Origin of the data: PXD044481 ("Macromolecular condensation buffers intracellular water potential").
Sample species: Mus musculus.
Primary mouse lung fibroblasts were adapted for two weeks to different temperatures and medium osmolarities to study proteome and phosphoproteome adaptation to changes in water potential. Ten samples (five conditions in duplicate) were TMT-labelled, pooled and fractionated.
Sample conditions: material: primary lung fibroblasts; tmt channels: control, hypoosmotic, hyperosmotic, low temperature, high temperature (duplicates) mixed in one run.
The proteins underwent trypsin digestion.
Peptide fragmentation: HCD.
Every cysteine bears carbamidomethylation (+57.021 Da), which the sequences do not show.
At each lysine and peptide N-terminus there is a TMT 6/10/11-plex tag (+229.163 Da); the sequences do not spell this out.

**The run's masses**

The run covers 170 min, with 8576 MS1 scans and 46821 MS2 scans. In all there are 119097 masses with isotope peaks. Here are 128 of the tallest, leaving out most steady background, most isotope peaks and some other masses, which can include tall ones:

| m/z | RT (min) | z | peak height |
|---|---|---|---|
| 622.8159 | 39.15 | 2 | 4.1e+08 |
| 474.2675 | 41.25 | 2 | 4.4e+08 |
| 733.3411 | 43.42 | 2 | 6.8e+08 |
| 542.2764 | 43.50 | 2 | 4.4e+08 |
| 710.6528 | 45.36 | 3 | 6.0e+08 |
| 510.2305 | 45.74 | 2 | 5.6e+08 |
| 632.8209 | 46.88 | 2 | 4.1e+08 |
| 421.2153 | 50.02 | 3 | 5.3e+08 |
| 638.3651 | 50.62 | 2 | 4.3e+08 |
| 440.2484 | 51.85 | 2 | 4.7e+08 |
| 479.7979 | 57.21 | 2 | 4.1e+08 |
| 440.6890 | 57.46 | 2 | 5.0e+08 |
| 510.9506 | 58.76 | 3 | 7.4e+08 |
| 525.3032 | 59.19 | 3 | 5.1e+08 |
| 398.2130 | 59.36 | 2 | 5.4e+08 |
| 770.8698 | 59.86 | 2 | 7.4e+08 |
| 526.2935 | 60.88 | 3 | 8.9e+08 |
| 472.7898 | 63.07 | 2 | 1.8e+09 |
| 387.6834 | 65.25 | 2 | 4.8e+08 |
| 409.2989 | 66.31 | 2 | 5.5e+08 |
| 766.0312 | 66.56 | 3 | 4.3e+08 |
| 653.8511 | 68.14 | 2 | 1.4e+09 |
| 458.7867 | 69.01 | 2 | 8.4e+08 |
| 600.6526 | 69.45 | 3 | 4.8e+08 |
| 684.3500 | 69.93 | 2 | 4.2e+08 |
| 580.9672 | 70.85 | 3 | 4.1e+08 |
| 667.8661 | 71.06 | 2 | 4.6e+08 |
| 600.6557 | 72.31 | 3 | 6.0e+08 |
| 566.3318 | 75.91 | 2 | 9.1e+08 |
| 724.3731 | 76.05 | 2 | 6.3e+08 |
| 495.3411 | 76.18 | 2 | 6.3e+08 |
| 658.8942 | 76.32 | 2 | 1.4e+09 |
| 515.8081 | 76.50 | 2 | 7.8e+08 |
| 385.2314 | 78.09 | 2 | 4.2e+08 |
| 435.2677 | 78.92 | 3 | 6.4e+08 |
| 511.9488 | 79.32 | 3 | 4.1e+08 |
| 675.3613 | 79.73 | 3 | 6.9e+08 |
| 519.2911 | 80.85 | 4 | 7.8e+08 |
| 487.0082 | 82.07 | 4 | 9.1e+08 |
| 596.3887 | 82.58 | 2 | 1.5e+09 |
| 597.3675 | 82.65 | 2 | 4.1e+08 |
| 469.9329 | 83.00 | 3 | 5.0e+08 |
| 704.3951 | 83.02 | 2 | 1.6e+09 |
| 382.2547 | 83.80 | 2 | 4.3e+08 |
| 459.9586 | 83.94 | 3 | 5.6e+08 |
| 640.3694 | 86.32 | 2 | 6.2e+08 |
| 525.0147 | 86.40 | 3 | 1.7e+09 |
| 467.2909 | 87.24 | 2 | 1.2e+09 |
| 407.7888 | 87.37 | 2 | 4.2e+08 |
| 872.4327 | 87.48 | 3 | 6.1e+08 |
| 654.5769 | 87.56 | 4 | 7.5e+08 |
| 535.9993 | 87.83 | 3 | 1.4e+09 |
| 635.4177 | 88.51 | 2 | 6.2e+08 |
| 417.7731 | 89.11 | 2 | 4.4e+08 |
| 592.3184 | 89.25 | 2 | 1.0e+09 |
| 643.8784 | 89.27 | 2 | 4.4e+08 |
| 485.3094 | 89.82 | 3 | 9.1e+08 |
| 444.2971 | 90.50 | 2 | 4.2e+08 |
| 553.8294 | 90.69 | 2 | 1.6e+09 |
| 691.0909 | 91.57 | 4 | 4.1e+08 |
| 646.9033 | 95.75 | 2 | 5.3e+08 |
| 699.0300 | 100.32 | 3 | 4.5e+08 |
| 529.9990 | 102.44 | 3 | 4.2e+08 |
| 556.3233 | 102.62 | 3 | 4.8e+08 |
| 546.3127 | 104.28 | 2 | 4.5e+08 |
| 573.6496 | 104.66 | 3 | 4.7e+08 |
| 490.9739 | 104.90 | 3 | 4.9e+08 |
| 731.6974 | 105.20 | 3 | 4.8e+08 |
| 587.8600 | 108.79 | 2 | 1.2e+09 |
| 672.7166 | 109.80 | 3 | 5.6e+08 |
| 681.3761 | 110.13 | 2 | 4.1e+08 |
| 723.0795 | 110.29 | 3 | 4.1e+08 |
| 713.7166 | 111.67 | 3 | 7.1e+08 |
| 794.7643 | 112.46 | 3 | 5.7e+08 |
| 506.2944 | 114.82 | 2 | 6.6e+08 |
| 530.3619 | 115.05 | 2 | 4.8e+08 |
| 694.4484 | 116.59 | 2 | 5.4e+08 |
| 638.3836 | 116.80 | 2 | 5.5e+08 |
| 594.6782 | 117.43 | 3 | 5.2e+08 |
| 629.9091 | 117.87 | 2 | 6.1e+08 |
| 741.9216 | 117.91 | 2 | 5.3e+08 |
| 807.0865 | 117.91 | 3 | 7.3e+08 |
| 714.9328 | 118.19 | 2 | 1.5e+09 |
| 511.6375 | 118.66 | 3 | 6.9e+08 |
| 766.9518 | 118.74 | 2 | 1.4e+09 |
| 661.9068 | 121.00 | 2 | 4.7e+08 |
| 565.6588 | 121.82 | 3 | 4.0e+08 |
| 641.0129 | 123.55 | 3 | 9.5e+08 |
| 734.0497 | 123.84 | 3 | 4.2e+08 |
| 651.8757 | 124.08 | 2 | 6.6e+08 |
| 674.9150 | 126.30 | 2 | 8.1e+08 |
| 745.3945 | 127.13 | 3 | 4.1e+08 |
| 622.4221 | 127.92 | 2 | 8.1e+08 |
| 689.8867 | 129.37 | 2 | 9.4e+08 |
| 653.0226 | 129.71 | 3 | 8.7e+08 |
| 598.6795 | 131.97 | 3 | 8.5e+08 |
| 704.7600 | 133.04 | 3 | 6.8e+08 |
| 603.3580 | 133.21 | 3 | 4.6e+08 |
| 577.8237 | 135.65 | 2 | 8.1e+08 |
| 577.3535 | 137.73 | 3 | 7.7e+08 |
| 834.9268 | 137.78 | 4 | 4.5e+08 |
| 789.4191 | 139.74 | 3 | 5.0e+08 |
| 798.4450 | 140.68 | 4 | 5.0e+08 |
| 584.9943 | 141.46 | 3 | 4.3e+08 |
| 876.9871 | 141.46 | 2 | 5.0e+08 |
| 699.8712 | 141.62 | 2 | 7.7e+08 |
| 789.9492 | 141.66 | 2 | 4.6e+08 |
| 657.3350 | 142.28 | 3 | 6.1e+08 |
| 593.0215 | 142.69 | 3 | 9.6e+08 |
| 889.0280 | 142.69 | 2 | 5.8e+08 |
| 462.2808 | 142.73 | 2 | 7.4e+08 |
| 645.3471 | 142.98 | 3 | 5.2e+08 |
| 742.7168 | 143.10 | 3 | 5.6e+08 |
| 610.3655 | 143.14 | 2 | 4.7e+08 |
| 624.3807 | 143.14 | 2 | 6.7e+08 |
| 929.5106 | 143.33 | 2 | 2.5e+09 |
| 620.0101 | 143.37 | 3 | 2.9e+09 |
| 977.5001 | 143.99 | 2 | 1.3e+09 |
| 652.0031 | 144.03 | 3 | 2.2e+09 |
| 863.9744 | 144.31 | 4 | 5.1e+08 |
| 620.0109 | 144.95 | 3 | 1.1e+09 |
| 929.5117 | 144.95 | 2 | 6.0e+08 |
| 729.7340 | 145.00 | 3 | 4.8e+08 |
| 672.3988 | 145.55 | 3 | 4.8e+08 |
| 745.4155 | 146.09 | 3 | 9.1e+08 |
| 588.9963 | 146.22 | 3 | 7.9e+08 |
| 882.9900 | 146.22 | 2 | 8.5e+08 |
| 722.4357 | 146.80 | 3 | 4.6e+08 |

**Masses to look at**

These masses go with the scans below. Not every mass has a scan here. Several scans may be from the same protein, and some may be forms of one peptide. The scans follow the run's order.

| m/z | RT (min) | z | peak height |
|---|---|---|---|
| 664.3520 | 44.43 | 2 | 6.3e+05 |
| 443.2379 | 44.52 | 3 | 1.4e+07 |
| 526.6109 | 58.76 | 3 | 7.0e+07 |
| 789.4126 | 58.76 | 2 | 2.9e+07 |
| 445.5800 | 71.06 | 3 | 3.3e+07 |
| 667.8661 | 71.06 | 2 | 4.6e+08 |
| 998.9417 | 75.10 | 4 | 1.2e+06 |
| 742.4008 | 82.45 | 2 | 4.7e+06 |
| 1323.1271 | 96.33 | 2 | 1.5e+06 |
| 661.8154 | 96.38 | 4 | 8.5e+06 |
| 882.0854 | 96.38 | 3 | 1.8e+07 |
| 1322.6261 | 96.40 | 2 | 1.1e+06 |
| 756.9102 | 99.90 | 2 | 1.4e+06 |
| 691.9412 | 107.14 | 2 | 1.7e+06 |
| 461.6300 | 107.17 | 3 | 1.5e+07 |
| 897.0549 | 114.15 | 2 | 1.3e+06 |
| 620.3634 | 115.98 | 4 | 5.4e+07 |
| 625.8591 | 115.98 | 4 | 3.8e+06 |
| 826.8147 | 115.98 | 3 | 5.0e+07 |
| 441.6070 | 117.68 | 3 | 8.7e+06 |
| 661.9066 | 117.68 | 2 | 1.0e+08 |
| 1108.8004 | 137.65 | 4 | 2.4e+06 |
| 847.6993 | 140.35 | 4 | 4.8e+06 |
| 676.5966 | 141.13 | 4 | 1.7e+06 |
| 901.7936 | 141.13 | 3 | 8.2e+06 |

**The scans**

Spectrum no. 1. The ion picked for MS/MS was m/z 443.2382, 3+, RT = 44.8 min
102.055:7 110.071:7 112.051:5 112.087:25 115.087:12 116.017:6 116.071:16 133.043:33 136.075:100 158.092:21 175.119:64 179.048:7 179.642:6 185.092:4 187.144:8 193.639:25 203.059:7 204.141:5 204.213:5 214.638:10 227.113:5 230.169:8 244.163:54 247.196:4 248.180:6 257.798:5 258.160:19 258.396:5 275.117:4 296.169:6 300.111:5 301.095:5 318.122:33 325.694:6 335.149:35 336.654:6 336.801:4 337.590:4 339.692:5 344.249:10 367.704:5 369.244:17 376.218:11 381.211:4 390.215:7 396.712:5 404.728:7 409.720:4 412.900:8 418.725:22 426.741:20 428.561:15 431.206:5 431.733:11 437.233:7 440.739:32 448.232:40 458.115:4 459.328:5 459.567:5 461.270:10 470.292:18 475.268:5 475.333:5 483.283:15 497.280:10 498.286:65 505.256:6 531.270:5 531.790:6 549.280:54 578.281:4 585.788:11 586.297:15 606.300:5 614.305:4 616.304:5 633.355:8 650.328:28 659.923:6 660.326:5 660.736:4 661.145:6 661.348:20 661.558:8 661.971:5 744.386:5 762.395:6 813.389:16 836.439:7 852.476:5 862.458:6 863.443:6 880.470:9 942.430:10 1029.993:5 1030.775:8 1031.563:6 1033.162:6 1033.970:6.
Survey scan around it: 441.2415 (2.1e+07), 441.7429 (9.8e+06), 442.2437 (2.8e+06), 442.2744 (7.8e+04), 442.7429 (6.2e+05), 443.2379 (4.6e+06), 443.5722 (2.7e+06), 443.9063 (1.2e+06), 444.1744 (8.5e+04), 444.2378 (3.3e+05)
Matches:
1) REYTTICR	secure
Protein: Interferon-inducible double-stranded RNA-dependent protein kinase activator A (Prkra, Q9WTX2)
Annotated peaks: 136.08 is Imm-Y; 498.29 is b2-NH3; 175.12 is y1; 549.28 is y4; 448.23 is y3; 335.15 is y2; 318.12 is y2-NH3; 133.04 is Imm-C(cam); 440.74 is b5(2+); 650.33 is y5; 193.64 is b1(2+); 112.09 is Imm-R-NH3; 158.09 is y1-NH3; 661.35 is b3-NH3; 258.16 is b2(2+); 813.39 is y6; 431.73 is b5-H2O(2+); 497.28 is b6(2+); 942.43 is y7; 880.47 is b5; 230.17 is intact tag; 437.23 is precursor-H2O(3+); 102.06 is Imm-E; 390.22 is b4(2+); 862.46 is b5-H2O; 762.40 is b4-NH3; 863.44 is b5-NH3; 531.27 is y4-H2O; 339.69 is b3(2+); 852.48 is a5; 431.21 is y3-NH3; 381.21 is b4-H2O(2+)

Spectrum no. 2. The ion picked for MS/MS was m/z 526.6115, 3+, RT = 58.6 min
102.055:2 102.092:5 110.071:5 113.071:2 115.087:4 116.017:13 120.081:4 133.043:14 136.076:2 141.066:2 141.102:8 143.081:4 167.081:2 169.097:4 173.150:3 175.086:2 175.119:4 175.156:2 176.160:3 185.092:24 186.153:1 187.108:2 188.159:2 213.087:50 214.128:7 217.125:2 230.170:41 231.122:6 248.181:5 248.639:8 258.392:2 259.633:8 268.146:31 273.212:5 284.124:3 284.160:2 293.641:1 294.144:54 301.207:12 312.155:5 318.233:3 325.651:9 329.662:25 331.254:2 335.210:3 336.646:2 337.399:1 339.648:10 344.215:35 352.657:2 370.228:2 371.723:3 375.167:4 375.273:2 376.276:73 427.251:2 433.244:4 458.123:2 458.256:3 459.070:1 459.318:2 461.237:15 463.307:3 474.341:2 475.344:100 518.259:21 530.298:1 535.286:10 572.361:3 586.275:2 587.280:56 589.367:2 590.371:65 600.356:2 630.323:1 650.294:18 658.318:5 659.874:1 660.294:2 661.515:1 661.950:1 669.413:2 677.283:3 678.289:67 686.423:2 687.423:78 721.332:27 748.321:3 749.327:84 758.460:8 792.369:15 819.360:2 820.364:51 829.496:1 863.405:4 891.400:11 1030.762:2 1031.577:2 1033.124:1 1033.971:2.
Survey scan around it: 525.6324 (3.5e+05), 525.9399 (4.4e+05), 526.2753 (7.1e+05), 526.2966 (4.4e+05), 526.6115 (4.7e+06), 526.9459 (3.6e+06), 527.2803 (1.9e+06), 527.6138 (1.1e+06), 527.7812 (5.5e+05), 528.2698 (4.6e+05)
Matches:
1) ACGCAAAPDVK	secure
Protein: Tenascin (Tnc, Q80YX1)
Annotated peaks: 475.34 is y2; 749.33 is b5; 687.42 is y4; 376.28 is y1; 678.29 is b4; 590.37 is y3; 820.36 is b6; 213.09 is int PD; 230.17 is intact tag; 344.22 is y4(2+); 721.33 is a5; 185.09 is int PD-CO; 518.26 is b3; 650.29 is a4; 461.24 is b2; 792.37 is a6; 133.04 is Imm-C(cam); 301.21 is b1; 891.40 is b7; 758.46 is y5; 141.10 is int AP-CO; 273.21 is a1; 312.16 is int PDV; 863.41 is a7; 143.08 is int AA; 115.09 is int AA-CO; 433.24 is a2; 169.10 is int AP; 572.36 is y3-H2O; 284.12 is int APD; 335.21 is y4-H2O(2+); 669.41 is y4-H2O; 829.50 is y6

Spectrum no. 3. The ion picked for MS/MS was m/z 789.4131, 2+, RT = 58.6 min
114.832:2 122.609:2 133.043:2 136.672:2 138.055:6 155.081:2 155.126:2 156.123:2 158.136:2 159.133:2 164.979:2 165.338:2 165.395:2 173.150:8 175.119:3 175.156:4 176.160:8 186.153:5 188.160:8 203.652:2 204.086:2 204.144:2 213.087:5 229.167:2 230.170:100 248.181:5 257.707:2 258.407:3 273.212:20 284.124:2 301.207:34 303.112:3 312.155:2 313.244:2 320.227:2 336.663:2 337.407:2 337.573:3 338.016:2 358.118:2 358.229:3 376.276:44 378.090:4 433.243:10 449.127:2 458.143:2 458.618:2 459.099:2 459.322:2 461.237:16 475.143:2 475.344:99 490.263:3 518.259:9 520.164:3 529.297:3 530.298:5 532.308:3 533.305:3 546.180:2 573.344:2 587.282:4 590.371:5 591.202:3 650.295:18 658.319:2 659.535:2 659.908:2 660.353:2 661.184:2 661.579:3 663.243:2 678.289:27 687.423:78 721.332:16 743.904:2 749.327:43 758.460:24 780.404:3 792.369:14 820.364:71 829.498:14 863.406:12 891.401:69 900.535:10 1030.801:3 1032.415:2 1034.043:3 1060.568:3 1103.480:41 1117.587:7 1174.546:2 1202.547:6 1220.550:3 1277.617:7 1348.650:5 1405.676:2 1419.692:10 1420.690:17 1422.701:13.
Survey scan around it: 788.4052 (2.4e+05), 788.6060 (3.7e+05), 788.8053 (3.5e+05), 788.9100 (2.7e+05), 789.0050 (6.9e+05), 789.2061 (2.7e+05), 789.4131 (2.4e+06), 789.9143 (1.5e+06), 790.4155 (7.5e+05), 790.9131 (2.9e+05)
Same neutral mass as scan 2, at another charge and at about the same time. Shared peaks include scan 2's b6, b7, y1, y2, y3, y4, y5 and y6.
Matches:
1) ACGCAAAPDVK	secure
Protein: Tenascin (Tnc, Q80YX1)
Annotated peaks: 230.17 is intact tag; 475.34 is y2; 687.42 is y4; 820.36 is b6; 891.40 is b7; 376.28 is y1; 749.33 is b5; 1103.48 is b9; 301.21 is b1; 678.29 is b4; 758.46 is y5; 273.21 is a1; 650.30 is a4; 461.24 is b2; 721.33 is a5; 829.50 is y6; 792.37 is a6; 863.41 is a7; 900.54 is y7; 433.24 is a2; 518.26 is b3; 1277.62 is y10; 1117.59 is y9; 1202.55 is b10; 213.09 is int PD; 590.37 is y3; 378.09 is int CGC; 303.11 is int CAA; 490.26 is a3; 780.40 is precursor-H2O(2+); 1060.57 is y8; 312.16 is int PDV; 133.04 is Imm-C(cam); 449.13 is int CGCA; 573.34 is y3-NH3; 284.12 is int APD; 1174.55 is a10

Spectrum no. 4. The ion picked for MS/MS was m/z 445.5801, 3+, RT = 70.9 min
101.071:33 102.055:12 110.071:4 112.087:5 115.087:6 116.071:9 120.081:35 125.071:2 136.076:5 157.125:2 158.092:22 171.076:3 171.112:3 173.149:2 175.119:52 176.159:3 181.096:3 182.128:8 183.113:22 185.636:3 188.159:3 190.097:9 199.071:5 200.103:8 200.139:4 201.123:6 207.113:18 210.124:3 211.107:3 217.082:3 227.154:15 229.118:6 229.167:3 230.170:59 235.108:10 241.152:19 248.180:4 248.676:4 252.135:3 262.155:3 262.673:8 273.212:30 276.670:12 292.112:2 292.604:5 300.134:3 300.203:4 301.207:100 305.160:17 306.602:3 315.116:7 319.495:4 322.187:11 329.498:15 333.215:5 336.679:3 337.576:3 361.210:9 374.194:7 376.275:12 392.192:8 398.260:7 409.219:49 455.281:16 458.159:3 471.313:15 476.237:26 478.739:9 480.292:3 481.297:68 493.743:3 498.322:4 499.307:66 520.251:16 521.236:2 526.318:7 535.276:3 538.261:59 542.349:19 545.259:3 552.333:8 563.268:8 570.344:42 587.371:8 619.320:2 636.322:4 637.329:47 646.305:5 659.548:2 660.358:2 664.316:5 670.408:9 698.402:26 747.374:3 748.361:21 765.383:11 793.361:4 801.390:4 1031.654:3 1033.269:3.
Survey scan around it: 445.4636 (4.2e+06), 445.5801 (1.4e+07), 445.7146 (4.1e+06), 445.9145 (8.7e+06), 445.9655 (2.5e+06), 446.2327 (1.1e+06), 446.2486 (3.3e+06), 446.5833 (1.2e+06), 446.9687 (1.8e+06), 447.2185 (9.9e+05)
Matches:
1) APTAQVESFR	secure
Protein: Tenascin (Tnc, Q80YX1)
Annotated peaks: 301.21 is b1; 481.30 is b3-H2O; 499.31 is b3; 538.26 is y4; 230.17 is intact tag; 175.12 is y1; 409.22 is y3; 637.33 is y5; 570.34 is b4; 120.08 is Imm-F; 101.07 is Imm-Q; 273.21 is a1; 698.40 is b5; 158.09 is y1-NH3; 748.36 is y6-NH3; 542.35 is a4; 207.11 is int SF-CO; 305.16 is y2-NH3; 520.25 is y4-H2O; 471.31 is a3; 102.06 is Imm-E; 765.38 is y6; 322.19 is y2; 235.11 is int SF; 670.41 is a5; 392.19 is y3-NH3; 200.10 is int AQ; 552.33 is b4-H2O; 374.19 is y6-H2O(2+); 398.26 is b2; 201.12 is int VE-CO; 229.12 is int VE; 199.07 is int ES-H2O; 112.09 is Imm-R-NH3; 217.08 is int ES; 211.11 is int VE-H2O; 747.37 is y6-H2O; 521.24 is y4-NH3; 619.32 is y5-H2O

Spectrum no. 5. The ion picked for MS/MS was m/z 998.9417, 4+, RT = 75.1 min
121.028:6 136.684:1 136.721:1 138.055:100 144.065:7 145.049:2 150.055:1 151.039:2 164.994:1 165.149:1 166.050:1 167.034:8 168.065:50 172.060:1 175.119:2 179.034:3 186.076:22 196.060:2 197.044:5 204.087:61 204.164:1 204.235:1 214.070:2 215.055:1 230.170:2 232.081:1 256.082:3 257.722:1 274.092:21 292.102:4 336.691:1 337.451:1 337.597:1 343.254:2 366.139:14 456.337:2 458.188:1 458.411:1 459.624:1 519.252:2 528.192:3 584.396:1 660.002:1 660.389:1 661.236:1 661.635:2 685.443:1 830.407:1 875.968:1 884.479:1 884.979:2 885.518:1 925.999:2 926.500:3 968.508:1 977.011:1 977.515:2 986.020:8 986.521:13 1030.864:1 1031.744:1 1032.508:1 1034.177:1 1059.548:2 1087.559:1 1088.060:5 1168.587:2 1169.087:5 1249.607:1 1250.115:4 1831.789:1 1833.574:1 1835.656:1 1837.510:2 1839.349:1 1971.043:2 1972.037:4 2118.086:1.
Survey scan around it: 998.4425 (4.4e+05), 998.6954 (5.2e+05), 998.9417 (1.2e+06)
Matches:
1) LLQTAEHNISGAER, glycosylated (about 2223 Da of glycan, composition uncertain), taking the precursor as the M+2 isotope peak	probable
Protein: Tenascin (Tnc, Q80YX1)
Annotated peaks: 138.06 is HexNAc fragment oxonium; 204.09 is HexNAc oxonium; 168.07 is HexNAc-2H2O oxonium; 186.08 is HexNAc-H2O oxonium; 366.14 is HexHexNAc oxonium; 986.52 is Y1(2+) iso1; 986.02 is Y1(2+); 144.07 is HexNAc fragment oxonium; 1169.09 is Y3(2+) iso1; 1972.04 is Y1 iso1; 528.19 is Hex2HexNAc oxonium; 884.98 is Y0(2+) iso1; 1971.04 is Y1; 175.12 is y1; 230.17 is intact tag; 343.25 is b1; 1168.59 is Y3(2+); 456.34 is b2; 519.25 is y5; 1087.56 is Y2(2+); 884.48 is Y0(2+); 885.52 is b6; 584.40 is b3; 685.44 is b4; 1249.61 is Y4(2+)

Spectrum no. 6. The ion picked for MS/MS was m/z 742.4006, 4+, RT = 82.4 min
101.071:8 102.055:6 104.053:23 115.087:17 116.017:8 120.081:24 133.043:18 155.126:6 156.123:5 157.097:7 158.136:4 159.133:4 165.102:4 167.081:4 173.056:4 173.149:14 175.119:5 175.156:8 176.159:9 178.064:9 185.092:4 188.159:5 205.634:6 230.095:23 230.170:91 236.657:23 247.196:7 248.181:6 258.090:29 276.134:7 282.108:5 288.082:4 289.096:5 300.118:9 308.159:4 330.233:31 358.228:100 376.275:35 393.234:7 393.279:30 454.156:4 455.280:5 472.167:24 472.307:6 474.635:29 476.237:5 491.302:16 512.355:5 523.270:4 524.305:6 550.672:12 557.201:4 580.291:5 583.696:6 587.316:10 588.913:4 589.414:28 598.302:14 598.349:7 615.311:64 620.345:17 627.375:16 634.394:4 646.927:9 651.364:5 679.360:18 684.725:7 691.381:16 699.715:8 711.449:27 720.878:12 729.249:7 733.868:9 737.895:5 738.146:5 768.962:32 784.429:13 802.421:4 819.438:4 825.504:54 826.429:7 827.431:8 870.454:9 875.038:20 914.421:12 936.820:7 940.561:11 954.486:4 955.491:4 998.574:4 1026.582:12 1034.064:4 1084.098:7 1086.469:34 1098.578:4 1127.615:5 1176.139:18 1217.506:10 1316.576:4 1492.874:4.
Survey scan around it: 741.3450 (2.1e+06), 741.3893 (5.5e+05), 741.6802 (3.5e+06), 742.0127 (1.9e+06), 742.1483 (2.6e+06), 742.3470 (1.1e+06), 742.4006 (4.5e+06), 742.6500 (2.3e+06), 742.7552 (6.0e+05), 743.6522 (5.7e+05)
Matches:
1) QPCPSDGDMVIDEDKSKK with an M+1 precursor	secure
Protein: PC4 and SFRS1-interacting protein (Psip1, Q99JF8)
Annotated peaks: 358.23 is b1; 230.17 is intact tag; 615.31 is b3; 825.50 is y8(2+); 376.28 is y1; 1086.47 is b8; 768.96 is y7(2+); 330.23 is a1; 393.28 is y4(3+); 474.64 is y6(3+); 258.09 is int PC; 589.41 is y4(2+); 711.45 is y6(2+); 472.17 is int PSDGD; 104.05 is Imm-M; 230.10 is int PC-CO; 875.04 is y9(2+); 133.04 is Imm-C(cam); 1176.14 is y15(2+); 627.38 is y10(3+); 784.43 is y15(3+); 1026.58 is y12(2+); 550.67 is y8(3+); 914.42 is b6; 940.56 is y10(2+); 1217.51 is b9; 587.32 is a3; 646.93 is y5(2+); 300.12 is int PSD; 101.07 is Imm-Q; 157.10 is int PS-CO; 1084.10 is y13(2+); 684.73 is y12(3+); 583.70 is y9(3+); 102.06 is Imm-E; 737.90 is precursor-NH3(4+); 282.11 is int PSD-H2O; 455.28 is b2; 1127.62 is y14(2+); 738.15 is precursor-NH3(4+) iso1; 167.08 is int PS-H2O; 173.06 is int DG; 185.09 is int PS; 557.20 is int PCPSD; 1316.58 is b10; 288.08 is int DGD

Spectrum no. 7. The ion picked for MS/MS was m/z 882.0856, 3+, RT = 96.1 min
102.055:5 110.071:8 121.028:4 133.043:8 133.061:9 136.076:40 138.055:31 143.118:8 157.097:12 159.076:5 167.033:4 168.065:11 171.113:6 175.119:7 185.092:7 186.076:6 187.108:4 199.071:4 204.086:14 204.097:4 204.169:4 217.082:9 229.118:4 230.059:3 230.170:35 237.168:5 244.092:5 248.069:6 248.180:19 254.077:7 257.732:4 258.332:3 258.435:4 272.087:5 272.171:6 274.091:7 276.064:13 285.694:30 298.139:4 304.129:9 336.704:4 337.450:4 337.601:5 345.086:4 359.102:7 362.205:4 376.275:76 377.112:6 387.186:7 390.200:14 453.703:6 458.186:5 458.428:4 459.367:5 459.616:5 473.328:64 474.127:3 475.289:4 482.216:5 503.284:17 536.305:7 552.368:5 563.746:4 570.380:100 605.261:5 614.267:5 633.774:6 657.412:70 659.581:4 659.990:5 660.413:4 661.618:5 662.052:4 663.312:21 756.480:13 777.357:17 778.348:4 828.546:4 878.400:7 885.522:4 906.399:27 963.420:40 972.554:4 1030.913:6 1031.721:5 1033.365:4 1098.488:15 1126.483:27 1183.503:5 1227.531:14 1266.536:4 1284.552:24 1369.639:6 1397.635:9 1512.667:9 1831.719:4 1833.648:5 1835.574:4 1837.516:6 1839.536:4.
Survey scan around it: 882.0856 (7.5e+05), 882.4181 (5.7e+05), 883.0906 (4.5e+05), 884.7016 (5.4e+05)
Matches:
1) CICNEGYTGIDCSEVSPPK	secure
Protein: Tenascin (Tnc, Q80YX1)
Annotated peaks: 570.38 is y3; 376.28 is y1; 657.41 is y4; 473.33 is y2; 963.42 is b6; 136.08 is Imm-Y; 230.17 is intact tag; 285.69 is y3(2+); 1126.48 is b7; 906.40 is b5; 1284.55 is b9; 663.31 is b3; 777.36 is b4; 503.28 is b2; 1098.49 is a7; 390.20 is b1; 1227.53 is b8; 756.48 is y5; 276.06 is int DC; 157.10 is int SP-CO; 217.08 is int SE; 1397.64 is b10; 1512.67 is b11; 133.04 is Imm-C(cam); 143.12 is int GI-CO; 387.19 is int TGID; 359.10 is int CSE-H2O; 185.09 is int SP; 878.40 is a5; 377.11 is int CSE; 171.11 is int GI; 1369.64 is a10; 248.07 is int CS; 102.06 is Imm-E; 552.37 is y3-H2O; 159.08 is int TG; 237.17 is y2(2+); 244.09 is int NE; 187.11 is int VS; 362.21 is a1; 475.29 is a2; 1266.54 is b9-H2O; 885.52 is y6; 229.12 is int ID; 972.55 is y7; 199.07 is int SE-H2O; 230.06 is int CS-H2O

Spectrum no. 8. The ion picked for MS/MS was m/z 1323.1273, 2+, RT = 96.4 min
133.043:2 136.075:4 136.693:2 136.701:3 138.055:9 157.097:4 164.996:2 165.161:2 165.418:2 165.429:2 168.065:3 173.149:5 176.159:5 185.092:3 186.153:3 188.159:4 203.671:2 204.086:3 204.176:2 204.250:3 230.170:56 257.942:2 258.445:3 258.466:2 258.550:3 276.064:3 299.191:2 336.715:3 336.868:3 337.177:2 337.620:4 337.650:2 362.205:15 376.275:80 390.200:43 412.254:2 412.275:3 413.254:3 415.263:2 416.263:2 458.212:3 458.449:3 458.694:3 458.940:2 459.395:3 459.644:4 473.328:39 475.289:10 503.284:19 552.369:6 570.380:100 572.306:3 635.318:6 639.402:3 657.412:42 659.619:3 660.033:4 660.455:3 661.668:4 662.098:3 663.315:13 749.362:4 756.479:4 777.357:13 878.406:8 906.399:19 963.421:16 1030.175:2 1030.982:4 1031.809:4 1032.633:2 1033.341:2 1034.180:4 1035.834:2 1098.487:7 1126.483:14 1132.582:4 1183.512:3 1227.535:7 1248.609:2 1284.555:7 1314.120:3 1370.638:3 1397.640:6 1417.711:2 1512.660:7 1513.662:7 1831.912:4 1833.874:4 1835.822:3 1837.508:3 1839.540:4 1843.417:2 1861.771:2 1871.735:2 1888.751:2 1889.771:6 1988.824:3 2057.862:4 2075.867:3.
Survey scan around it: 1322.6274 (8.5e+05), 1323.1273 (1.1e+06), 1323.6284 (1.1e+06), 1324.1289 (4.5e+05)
Matches:
1) CICNEGYTGIDCSEVSPPK with an M+1 precursor	secure
Protein: Tenascin (Tnc, Q80YX1)
Annotated peaks: 570.38 is y3; 376.28 is y1; 230.17 is intact tag; 390.20 is b1; 657.41 is y4; 473.33 is y2; 906.40 is b5; 503.28 is b2; 963.42 is b6; 362.21 is a1; 1126.48 is b7; 777.36 is b4; 663.32 is b3; 475.29 is a2; 878.41 is a5; 1098.49 is a7; 1513.66 is b11 iso1; 1227.54 is b8; 1512.66 is b11; 1284.56 is b9; 552.37 is y3-H2O; 635.32 is a3; 1397.64 is b10; 136.08 is Imm-Y; 157.10 is int SP-CO; 749.36 is a4; 1132.58 is y8; 756.48 is y5; 185.09 is int SP; 276.06 is int DC; 639.40 is y4-H2O; 1314.12 is precursor-NH3(2+); 1871.74 is b14-NH3; 1888.75 is b14; 1417.71 is y11; 133.04 is Imm-C(cam)

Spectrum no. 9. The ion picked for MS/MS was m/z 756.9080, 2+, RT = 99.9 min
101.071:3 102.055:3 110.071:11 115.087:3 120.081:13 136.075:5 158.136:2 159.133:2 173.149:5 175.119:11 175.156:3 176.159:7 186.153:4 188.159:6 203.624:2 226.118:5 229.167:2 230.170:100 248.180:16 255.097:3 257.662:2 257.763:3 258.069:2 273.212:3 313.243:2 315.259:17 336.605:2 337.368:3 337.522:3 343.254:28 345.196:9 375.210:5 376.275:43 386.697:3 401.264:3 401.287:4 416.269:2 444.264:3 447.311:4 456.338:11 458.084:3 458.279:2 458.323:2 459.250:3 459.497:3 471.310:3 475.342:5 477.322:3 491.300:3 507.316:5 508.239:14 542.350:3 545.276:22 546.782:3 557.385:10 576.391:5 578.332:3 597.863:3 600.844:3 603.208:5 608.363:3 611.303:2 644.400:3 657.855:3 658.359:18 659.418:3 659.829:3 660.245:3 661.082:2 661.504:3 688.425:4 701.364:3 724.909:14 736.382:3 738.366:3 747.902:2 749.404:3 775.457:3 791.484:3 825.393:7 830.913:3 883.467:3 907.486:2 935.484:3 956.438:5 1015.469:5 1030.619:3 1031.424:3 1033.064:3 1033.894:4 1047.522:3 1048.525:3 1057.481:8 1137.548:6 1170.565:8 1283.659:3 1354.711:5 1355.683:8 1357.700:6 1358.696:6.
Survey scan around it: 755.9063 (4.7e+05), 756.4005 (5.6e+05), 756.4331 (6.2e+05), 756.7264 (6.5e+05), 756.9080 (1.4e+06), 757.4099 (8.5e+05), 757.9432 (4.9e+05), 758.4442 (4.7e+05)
Matches:
1) LLTMSCSDK	secure
Protein: Double-stranded RNA-specific editase 1 (Adarb1, Q91ZS8)
Annotated peaks: 230.17 is intact tag; 376.28 is y1; 343.25 is b1; 315.26 is a1; 456.34 is b2; 557.39 is b3; 1057.48 is y7; 1170.57 is y8; 825.39 is y5; 1137.55 is b8; 956.44 is y6; 688.43 is b4; 738.37 is y4; 775.46 is b5; 578.33 is y3; 935.48 is b6; 491.30 is y2; 747.90 is precursor-H2O(2+); 907.49 is a6

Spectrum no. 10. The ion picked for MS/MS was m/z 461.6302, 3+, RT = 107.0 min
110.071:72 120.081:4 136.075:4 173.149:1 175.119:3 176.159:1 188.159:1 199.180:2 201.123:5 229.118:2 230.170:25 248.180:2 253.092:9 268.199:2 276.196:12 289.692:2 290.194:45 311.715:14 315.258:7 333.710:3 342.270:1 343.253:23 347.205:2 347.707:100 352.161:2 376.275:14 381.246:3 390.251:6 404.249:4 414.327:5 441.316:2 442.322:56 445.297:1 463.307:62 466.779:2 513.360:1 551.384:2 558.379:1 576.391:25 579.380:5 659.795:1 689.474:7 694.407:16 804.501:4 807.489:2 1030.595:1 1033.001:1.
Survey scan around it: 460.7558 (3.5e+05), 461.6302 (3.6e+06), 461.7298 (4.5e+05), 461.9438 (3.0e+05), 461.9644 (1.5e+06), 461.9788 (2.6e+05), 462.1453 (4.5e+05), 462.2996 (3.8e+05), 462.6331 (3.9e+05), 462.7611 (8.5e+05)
Matches:
1) IVHDLISK	secure
Protein: MMS19 nucleotide excision repair protein homolog (Mms19, Q9D071)
Annotated peaks: 347.71 is b4(2+); 110.07 is Imm-H; 463.31 is y2; 442.32 is b2; 290.19 is b3(2+); 230.17 is intact tag; 576.39 is y3; 343.25 is b1; 694.41 is b4; 376.28 is y1; 253.09 is int HD; 315.26 is a1; 689.47 is y4; 201.12 is int IS; 414.33 is a2; 579.38 is b3; 404.25 is b5(2+); 804.50 is y5; 807.49 is b5; 352.16 is int VHD; 229.12 is int DL; 551.38 is a3; 445.30 is y2-H2O; 558.38 is y3-H2O

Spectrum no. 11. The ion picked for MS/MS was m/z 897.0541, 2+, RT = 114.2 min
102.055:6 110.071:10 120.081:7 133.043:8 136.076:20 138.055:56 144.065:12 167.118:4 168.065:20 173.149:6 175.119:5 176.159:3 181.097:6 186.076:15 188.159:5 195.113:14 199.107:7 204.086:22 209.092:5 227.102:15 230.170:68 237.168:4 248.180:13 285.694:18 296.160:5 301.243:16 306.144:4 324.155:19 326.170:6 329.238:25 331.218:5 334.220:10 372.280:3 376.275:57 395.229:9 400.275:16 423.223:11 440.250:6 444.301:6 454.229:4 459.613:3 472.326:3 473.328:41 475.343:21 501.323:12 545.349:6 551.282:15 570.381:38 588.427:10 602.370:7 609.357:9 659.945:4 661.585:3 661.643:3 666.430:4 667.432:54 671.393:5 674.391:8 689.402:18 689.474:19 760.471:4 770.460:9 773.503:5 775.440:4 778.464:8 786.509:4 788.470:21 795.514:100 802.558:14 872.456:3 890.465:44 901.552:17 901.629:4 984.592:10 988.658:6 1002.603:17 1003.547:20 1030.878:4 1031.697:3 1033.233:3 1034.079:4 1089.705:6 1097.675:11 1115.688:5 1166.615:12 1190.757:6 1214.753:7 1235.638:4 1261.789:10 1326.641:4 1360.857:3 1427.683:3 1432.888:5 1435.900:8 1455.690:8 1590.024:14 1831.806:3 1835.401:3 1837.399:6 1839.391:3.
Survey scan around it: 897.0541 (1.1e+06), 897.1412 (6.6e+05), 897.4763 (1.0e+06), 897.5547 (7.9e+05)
Matches:
1) VATTSVITIVK with O-linked sugar of composition HexNAc1 (+203.079 Da) (unlocalised)	probable
Protein: Transcription factor MafK (Mafk, Q61827)
Annotated peaks: 795.51 is Y0(2+); 230.17 is intact tag; 376.28 is y1; 138.06 is HexNAc fragment oxonium; 473.33 is a3; 329.24 is b1; 204.09 is HexNAc oxonium; 788.47 is b6; 475.34 is y2; 168.07 is HexNAc-2H2O oxonium; 689.47 is y4; 689.40 is b5; 901.55 is b7; 1002.60 is b8; 400.28 is b2; 301.24 is a1; 186.08 is HexNAc-H2O oxonium; 802.56 is y5; 1590.02 is Y0; 501.32 is b3; 144.07 is HexNAc fragment oxonium; 1097.68 is b9-H2O; 588.43 is y3; 1261.79 is y10; 984.59 is b8-H2O; 770.46 is b6-H2O; 602.37 is b4; 1214.75 is b10; 988.66 is y7; 1190.76 is y9; 1089.71 is y8; 671.39 is b5-H2O; 1115.69 is b9; 760.47 is a6; 901.63 is y6; 372.28 is a2

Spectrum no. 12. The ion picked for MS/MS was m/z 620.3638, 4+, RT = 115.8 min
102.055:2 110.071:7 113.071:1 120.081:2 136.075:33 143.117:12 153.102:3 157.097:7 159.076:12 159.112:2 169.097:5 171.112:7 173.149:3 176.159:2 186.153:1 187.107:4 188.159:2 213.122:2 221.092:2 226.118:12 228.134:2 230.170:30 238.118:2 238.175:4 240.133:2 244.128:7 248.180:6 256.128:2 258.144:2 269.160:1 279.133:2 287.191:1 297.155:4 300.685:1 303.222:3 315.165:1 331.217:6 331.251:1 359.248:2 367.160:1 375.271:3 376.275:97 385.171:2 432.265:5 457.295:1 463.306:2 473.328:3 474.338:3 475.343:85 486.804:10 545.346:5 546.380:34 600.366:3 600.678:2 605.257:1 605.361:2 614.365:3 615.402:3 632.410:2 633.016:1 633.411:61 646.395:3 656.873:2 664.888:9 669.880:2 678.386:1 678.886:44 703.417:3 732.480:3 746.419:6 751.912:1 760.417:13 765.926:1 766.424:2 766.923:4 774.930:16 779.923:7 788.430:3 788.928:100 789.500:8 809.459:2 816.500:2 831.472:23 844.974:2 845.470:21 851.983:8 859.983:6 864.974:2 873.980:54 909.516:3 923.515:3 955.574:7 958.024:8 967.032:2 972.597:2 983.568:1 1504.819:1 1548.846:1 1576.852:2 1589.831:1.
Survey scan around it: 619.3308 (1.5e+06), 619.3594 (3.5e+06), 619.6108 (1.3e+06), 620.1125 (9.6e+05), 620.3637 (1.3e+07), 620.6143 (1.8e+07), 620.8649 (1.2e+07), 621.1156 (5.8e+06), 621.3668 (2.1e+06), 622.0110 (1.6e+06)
Matches:
1) TTLTGLRPGTEYGIGVSAVK	secure
Protein: Tenascin (Tnc, Q80YX1)
Annotated peaks: 788.93 is b13(2+); 376.28 is y1; 475.34 is y2; 633.41 is y4; 873.98 is b15(2+); 678.89 is b11(2+); 546.38 is y3; 136.08 is Imm-Y; 230.17 is intact tag; 845.47 is b14(2+); 760.42 is b12(2+); 159.08 is int TG; 226.12 is int GVS-H2O; 143.12 is int GL-CO; 486.80 is b7(2+); 789.50 is y6; 958.02 is b17-H2O(2+); 244.13 is int GVS; 171.11 is int GL; 955.57 is b7-NH3; 779.92 is b13-H2O(2+); 157.10 is int GV; 331.22 is b1; 169.10 is int VS-H2O; 545.35 is b3; 432.27 is b2; 187.11 is int VS; 238.18 is y2(2+); 614.37 is b10(2+); 646.40 is b4; 732.48 is y5; 923.52 is b16(2+); 615.40 is y4-H2O; 703.42 is b5; 303.22 is a1; 605.36 is b10-H2O(2+); 1576.85 is b13; 816.50 is b6; 258.14 is int VSA; 967.03 is b17(2+); 385.17 is int PGTE; 669.88 is b11-H2O(2+); 972.60 is b7; 228.13 is int GIG; 240.13 is int VSA-H2O; 864.97 is b15-H2O(2+); 102.06 is Imm-E; 359.25 is y1-NH3; 221.09 is int YG; 238.12 is int PGT-H2O; 159.11 is int VS-CO; 256.13 is int PGT; 315.17 is int GVSA; 1548.85 is a13; 605.26 is int PGTEYG

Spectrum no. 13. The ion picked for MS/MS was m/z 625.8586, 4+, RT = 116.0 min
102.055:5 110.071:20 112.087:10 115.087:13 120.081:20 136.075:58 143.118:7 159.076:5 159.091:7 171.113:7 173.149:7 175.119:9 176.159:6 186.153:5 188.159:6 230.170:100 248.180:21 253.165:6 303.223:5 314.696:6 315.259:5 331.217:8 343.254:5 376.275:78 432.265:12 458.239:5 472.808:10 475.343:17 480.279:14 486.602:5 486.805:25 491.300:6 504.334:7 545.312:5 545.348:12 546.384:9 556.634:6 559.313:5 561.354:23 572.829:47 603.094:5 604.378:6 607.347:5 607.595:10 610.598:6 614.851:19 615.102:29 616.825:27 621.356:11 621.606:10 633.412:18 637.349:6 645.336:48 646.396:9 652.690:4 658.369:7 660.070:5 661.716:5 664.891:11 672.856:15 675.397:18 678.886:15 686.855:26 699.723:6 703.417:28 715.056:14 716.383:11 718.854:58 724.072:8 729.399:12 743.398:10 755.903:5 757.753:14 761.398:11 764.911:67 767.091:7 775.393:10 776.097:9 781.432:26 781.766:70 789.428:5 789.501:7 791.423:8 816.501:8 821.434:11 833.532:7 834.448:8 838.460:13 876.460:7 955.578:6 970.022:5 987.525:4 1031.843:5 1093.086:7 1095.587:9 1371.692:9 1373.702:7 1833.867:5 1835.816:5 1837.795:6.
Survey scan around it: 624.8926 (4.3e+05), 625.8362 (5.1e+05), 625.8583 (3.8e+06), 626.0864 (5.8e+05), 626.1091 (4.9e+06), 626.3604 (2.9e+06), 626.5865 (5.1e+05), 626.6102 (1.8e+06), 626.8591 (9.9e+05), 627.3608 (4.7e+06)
Matches: unidentified

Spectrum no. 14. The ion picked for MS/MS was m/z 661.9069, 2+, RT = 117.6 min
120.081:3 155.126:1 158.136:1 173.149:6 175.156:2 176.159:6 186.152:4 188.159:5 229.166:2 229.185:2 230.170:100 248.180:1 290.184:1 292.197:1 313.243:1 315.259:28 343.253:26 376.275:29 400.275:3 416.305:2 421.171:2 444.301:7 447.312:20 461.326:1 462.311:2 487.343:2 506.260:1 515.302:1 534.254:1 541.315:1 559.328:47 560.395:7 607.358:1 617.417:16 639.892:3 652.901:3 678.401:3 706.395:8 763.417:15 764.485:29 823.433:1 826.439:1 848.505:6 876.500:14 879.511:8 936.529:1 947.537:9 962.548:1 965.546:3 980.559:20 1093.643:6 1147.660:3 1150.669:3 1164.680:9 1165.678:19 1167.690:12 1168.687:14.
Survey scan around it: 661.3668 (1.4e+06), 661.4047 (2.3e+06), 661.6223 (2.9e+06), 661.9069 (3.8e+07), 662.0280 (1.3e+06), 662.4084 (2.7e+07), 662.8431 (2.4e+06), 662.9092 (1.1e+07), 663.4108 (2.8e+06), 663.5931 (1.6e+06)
Matches:
1) ITDFGLAK	secure
Protein: Epidermal growth factor receptor (Egfr, Q01279)
Annotated peaks: 230.17 is intact tag; 559.33 is b3; 376.28 is y1; 764.49 is y5; 315.26 is a1; 343.25 is b1; 980.56 is y7; 447.31 is y2; 617.42 is y4; 763.42 is b5; 876.50 is b6; 947.54 is b7; 879.51 is y6; 706.40 is b4; 444.30 is b2; 560.40 is y3; 848.51 is a6; 652.90 is precursor-H2O(2+); 678.40 is a4; 120.08 is Imm-F; 421.17 is int TDFG; 416.31 is a2; 541.32 is b3-H2O; 962.55 is y7-H2O

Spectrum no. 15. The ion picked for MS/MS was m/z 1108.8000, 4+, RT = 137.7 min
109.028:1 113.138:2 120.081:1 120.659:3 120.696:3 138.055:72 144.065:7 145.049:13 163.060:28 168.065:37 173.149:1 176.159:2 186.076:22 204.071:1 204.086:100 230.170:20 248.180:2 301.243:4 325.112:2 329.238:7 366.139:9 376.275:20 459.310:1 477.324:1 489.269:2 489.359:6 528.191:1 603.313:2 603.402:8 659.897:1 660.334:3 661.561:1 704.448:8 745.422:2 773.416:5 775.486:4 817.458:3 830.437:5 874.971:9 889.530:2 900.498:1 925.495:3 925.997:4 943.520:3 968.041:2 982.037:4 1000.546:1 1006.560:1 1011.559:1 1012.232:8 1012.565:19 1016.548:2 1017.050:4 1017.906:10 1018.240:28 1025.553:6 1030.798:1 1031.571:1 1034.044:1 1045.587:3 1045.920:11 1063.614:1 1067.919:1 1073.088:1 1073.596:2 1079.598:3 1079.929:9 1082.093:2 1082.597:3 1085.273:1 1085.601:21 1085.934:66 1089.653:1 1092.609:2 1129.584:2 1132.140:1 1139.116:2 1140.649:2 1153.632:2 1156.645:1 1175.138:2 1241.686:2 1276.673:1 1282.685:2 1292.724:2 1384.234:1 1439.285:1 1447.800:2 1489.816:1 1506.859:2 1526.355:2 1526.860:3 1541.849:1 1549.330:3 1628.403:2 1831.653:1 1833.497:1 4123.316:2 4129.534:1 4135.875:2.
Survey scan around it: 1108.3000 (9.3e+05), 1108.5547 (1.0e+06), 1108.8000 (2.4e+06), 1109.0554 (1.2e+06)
Matches:
1) VCNGIGIGEFKDTLSIN[Glycan:HexNAc2Hex6]ATNIK with an M+2 precursor	probable
Protein: Epidermal growth factor receptor (Egfr, Q01279)
Annotated peaks: 204.09 is HexNAc oxonium; 138.06 is HexNAc fragment oxonium; 1085.93 is Y1(3+) iso1; 168.07 is HexNAc-2H2O oxonium; 1018.24 is Y0(3+) iso1; 186.08 is HexNAc-H2O oxonium; 1085.60 is Y1(3+); 230.17 is intact tag; 376.28 is y1; 1017.91 is Y0(3+); 874.97 is b12(2+); 366.14 is HexHexNAc oxonium; 704.45 is y4; 603.40 is y3; 329.24 is b1; 144.07 is HexNAc fragment oxonium; 1025.55 is b15(2+); 489.36 is y2; 830.44 is b6; 773.42 is b5; 1017.05 is b15-H2O(2+) iso1; 775.49 is y5; 982.04 is b14(2+); 926.00 is b13(2+) iso1; 301.24 is a1; 1526.86 is Y0(2+) iso1; 943.52 is b7; 1082.60 is b16(2+) iso1; 925.50 is b13(2+); 660.33 is b4; 817.46 is b11(2+); 1073.60 is b16-H2O(2+) iso1; 889.53 is y6; 1016.55 is b15-H2O(2+); 603.31 is b3; 745.42 is a5; 1129.58 is b9; 489.27 is b2; 1082.09 is b16(2+); 1526.36 is Y0(2+); 1139.12 is b17(2+); 528.19 is Hex2HexNAc oxonium; 1000.55 is b8; 1089.65 is y8; 120.08 is Imm-F; 1073.09 is b16-H2O(2+)

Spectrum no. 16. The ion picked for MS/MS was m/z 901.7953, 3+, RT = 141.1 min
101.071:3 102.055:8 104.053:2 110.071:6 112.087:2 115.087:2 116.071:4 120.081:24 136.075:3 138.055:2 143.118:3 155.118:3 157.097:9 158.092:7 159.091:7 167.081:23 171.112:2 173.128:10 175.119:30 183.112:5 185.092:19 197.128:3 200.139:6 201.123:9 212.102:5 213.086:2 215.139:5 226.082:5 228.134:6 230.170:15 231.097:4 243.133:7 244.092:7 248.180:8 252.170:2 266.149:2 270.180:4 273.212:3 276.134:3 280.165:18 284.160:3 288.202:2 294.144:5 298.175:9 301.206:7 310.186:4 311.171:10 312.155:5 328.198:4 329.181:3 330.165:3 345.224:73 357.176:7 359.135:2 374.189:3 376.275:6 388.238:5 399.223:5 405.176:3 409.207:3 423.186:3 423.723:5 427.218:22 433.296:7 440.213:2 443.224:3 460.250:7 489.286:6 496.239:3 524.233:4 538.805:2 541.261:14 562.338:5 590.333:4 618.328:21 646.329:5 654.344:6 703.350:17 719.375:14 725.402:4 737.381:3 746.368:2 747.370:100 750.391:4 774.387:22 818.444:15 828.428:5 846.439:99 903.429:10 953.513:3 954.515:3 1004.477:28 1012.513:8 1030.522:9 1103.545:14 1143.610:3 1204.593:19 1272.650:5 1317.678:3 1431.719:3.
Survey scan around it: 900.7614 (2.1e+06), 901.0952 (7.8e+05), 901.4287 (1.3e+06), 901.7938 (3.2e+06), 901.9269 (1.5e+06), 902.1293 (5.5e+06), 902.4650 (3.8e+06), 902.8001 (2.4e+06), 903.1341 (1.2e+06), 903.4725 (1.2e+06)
Matches:
1) ASTEEVPSLENLTVTEAGWDGLR	secure
Protein: Tenascin (Tnc, Q80YX1)
Annotated peaks: 747.37 is b5; 846.44 is b6; 345.22 is y3; 175.12 is y1; 1004.48 is y9; 167.08 is int PS-H2O; 427.22 is int PSLE; 774.39 is y7; 618.33 is b4; 185.09 is int PS; 1204.59 is y11; 280.17 is int PSL-H2O; 703.35 is y6; 230.17 is intact tag; 818.44 is a6; 541.26 is int PSLEN; 1103.55 is y10; 719.38 is a5; 173.13 is int SL-CO; 311.17 is int NLT-H2O; 903.43 is y8; 1030.52 is b8; 298.18 is int PSL; 157.10 is int PS-CO; 201.12 is int SL; 102.06 is Imm-E; 1012.51 is b8-H2O; 357.18 is int LEN; 243.13 is int LE; 244.09 is int EN; 301.21 is b1; 158.09 is y1-NH3; 460.25 is y4; 159.09 is Imm-W; 654.34 is int PSLENL; 228.13 is int NL; 489.29 is b3; 200.14 is int NL-CO; 183.11 is int SL-H2O; 226.08 is int EN-H2O; 388.24 is b2; 646.33 is y5; 1272.65 is b10; 215.14 is int LT; 312.16 is int SLE-H2O; 828.43 is b6-H2O; 231.10 is int TE; 328.20 is y3-NH3; 590.33 is a4; 443.22 is y4-NH3; 197.13 is int VP; 1431.72 is y13; 1143.61 is b9; 284.16 is int VPS; 143.12 is int GL-CO; 1317.68 is y12; 330.17 is int SLE; 329.18 is int NLT; 273.21 is a1; 213.09 is int TE-H2O; 112.09 is Imm-R-NH3; 359.14 is int GWD; 266.15 is int VPS-H2O; 171.11 is int GL; 288.20 is y2

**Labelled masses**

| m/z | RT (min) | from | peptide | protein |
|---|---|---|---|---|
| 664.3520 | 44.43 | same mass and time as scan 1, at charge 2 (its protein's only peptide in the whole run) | REYTTICR | Prkra (rests on one peptide) |
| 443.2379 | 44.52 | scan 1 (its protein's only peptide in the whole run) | REYTTICR | Prkra (rests on one peptide) |
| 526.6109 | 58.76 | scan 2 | ACGCAAAPDVK | Tnc |
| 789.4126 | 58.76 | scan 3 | ACGCAAAPDVK | Tnc |
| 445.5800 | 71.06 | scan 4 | APTAQVESFR | Tnc |
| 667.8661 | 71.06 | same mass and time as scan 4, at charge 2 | APTAQVESFR | Tnc |
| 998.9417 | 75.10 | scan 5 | LLQTAEHNISGAER, glycosylated (about 2223 Da of glycan, composition uncertain), taking the precursor as the M+2 isotope peak | Tnc |
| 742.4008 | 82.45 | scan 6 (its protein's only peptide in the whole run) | QPCPSDGDMVIDEDKSKK with an M+1 precursor | Psip1 (rests on one peptide) |
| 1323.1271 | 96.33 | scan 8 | CICNEGYTGIDCSEVSPPK with an M+1 precursor | Tnc |
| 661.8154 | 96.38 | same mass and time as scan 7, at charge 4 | CICNEGYTGIDCSEVSPPK | Tnc |
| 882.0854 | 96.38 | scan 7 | CICNEGYTGIDCSEVSPPK | Tnc |
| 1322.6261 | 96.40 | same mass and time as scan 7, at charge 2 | CICNEGYTGIDCSEVSPPK | Tnc |
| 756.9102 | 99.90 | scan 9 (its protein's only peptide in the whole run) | LLTMSCSDK | Adarb1 (rests on one peptide) |
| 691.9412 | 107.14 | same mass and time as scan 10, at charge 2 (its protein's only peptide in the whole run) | IVHDLISK | Mms19 (rests on one peptide) |
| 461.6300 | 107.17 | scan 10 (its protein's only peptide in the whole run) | IVHDLISK | Mms19 (rests on one peptide) |
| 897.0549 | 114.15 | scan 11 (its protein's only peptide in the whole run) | VATTSVITIVK and O-linked sugar of composition HexNAc1 (+203.079 Da), position not fixed by the fragments | Mafk (rests on one peptide) |
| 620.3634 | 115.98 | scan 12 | TTLTGLRPGTEYGIGVSAVK | Tnc |
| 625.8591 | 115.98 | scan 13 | unlabelled | - |
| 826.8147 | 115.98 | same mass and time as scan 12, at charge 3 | TTLTGLRPGTEYGIGVSAVK | Tnc |
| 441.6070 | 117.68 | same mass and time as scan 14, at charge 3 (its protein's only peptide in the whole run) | ITDFGLAK | Egfr (rests on one peptide) |
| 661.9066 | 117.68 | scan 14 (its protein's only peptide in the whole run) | ITDFGLAK | Egfr (rests on one peptide) |
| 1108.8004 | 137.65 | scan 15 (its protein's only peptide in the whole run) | VCNGIGIGEFKDTLSIN[Glycan:HexNAc2Hex6]ATNIK with an M+2 precursor | Egfr (rests on one peptide) |
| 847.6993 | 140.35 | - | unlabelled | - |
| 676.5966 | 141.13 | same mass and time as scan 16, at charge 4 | ASTEEVPSLENLTVTEAGWDGLR | Tnc |
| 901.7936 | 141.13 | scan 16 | ASTEEVPSLENLTVTEAGWDGLR | Tnc |

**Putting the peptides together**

- Scans 2, 3, 4, 5, 7, 8, 12 and 16: 6 peptides of Tenascin (Tnc, Q80YX1). These scans cover residues 110-120, 609-627, 950-969, 1069-1091, 1387-1400 and 1641-1650 of its 2110 residues.
- Scans 14 and 15: 2 peptides of Epidermal growth factor receptor (Egfr, Q01279). These scans cover residues 336-357 and 855-862 of its 1210 residues.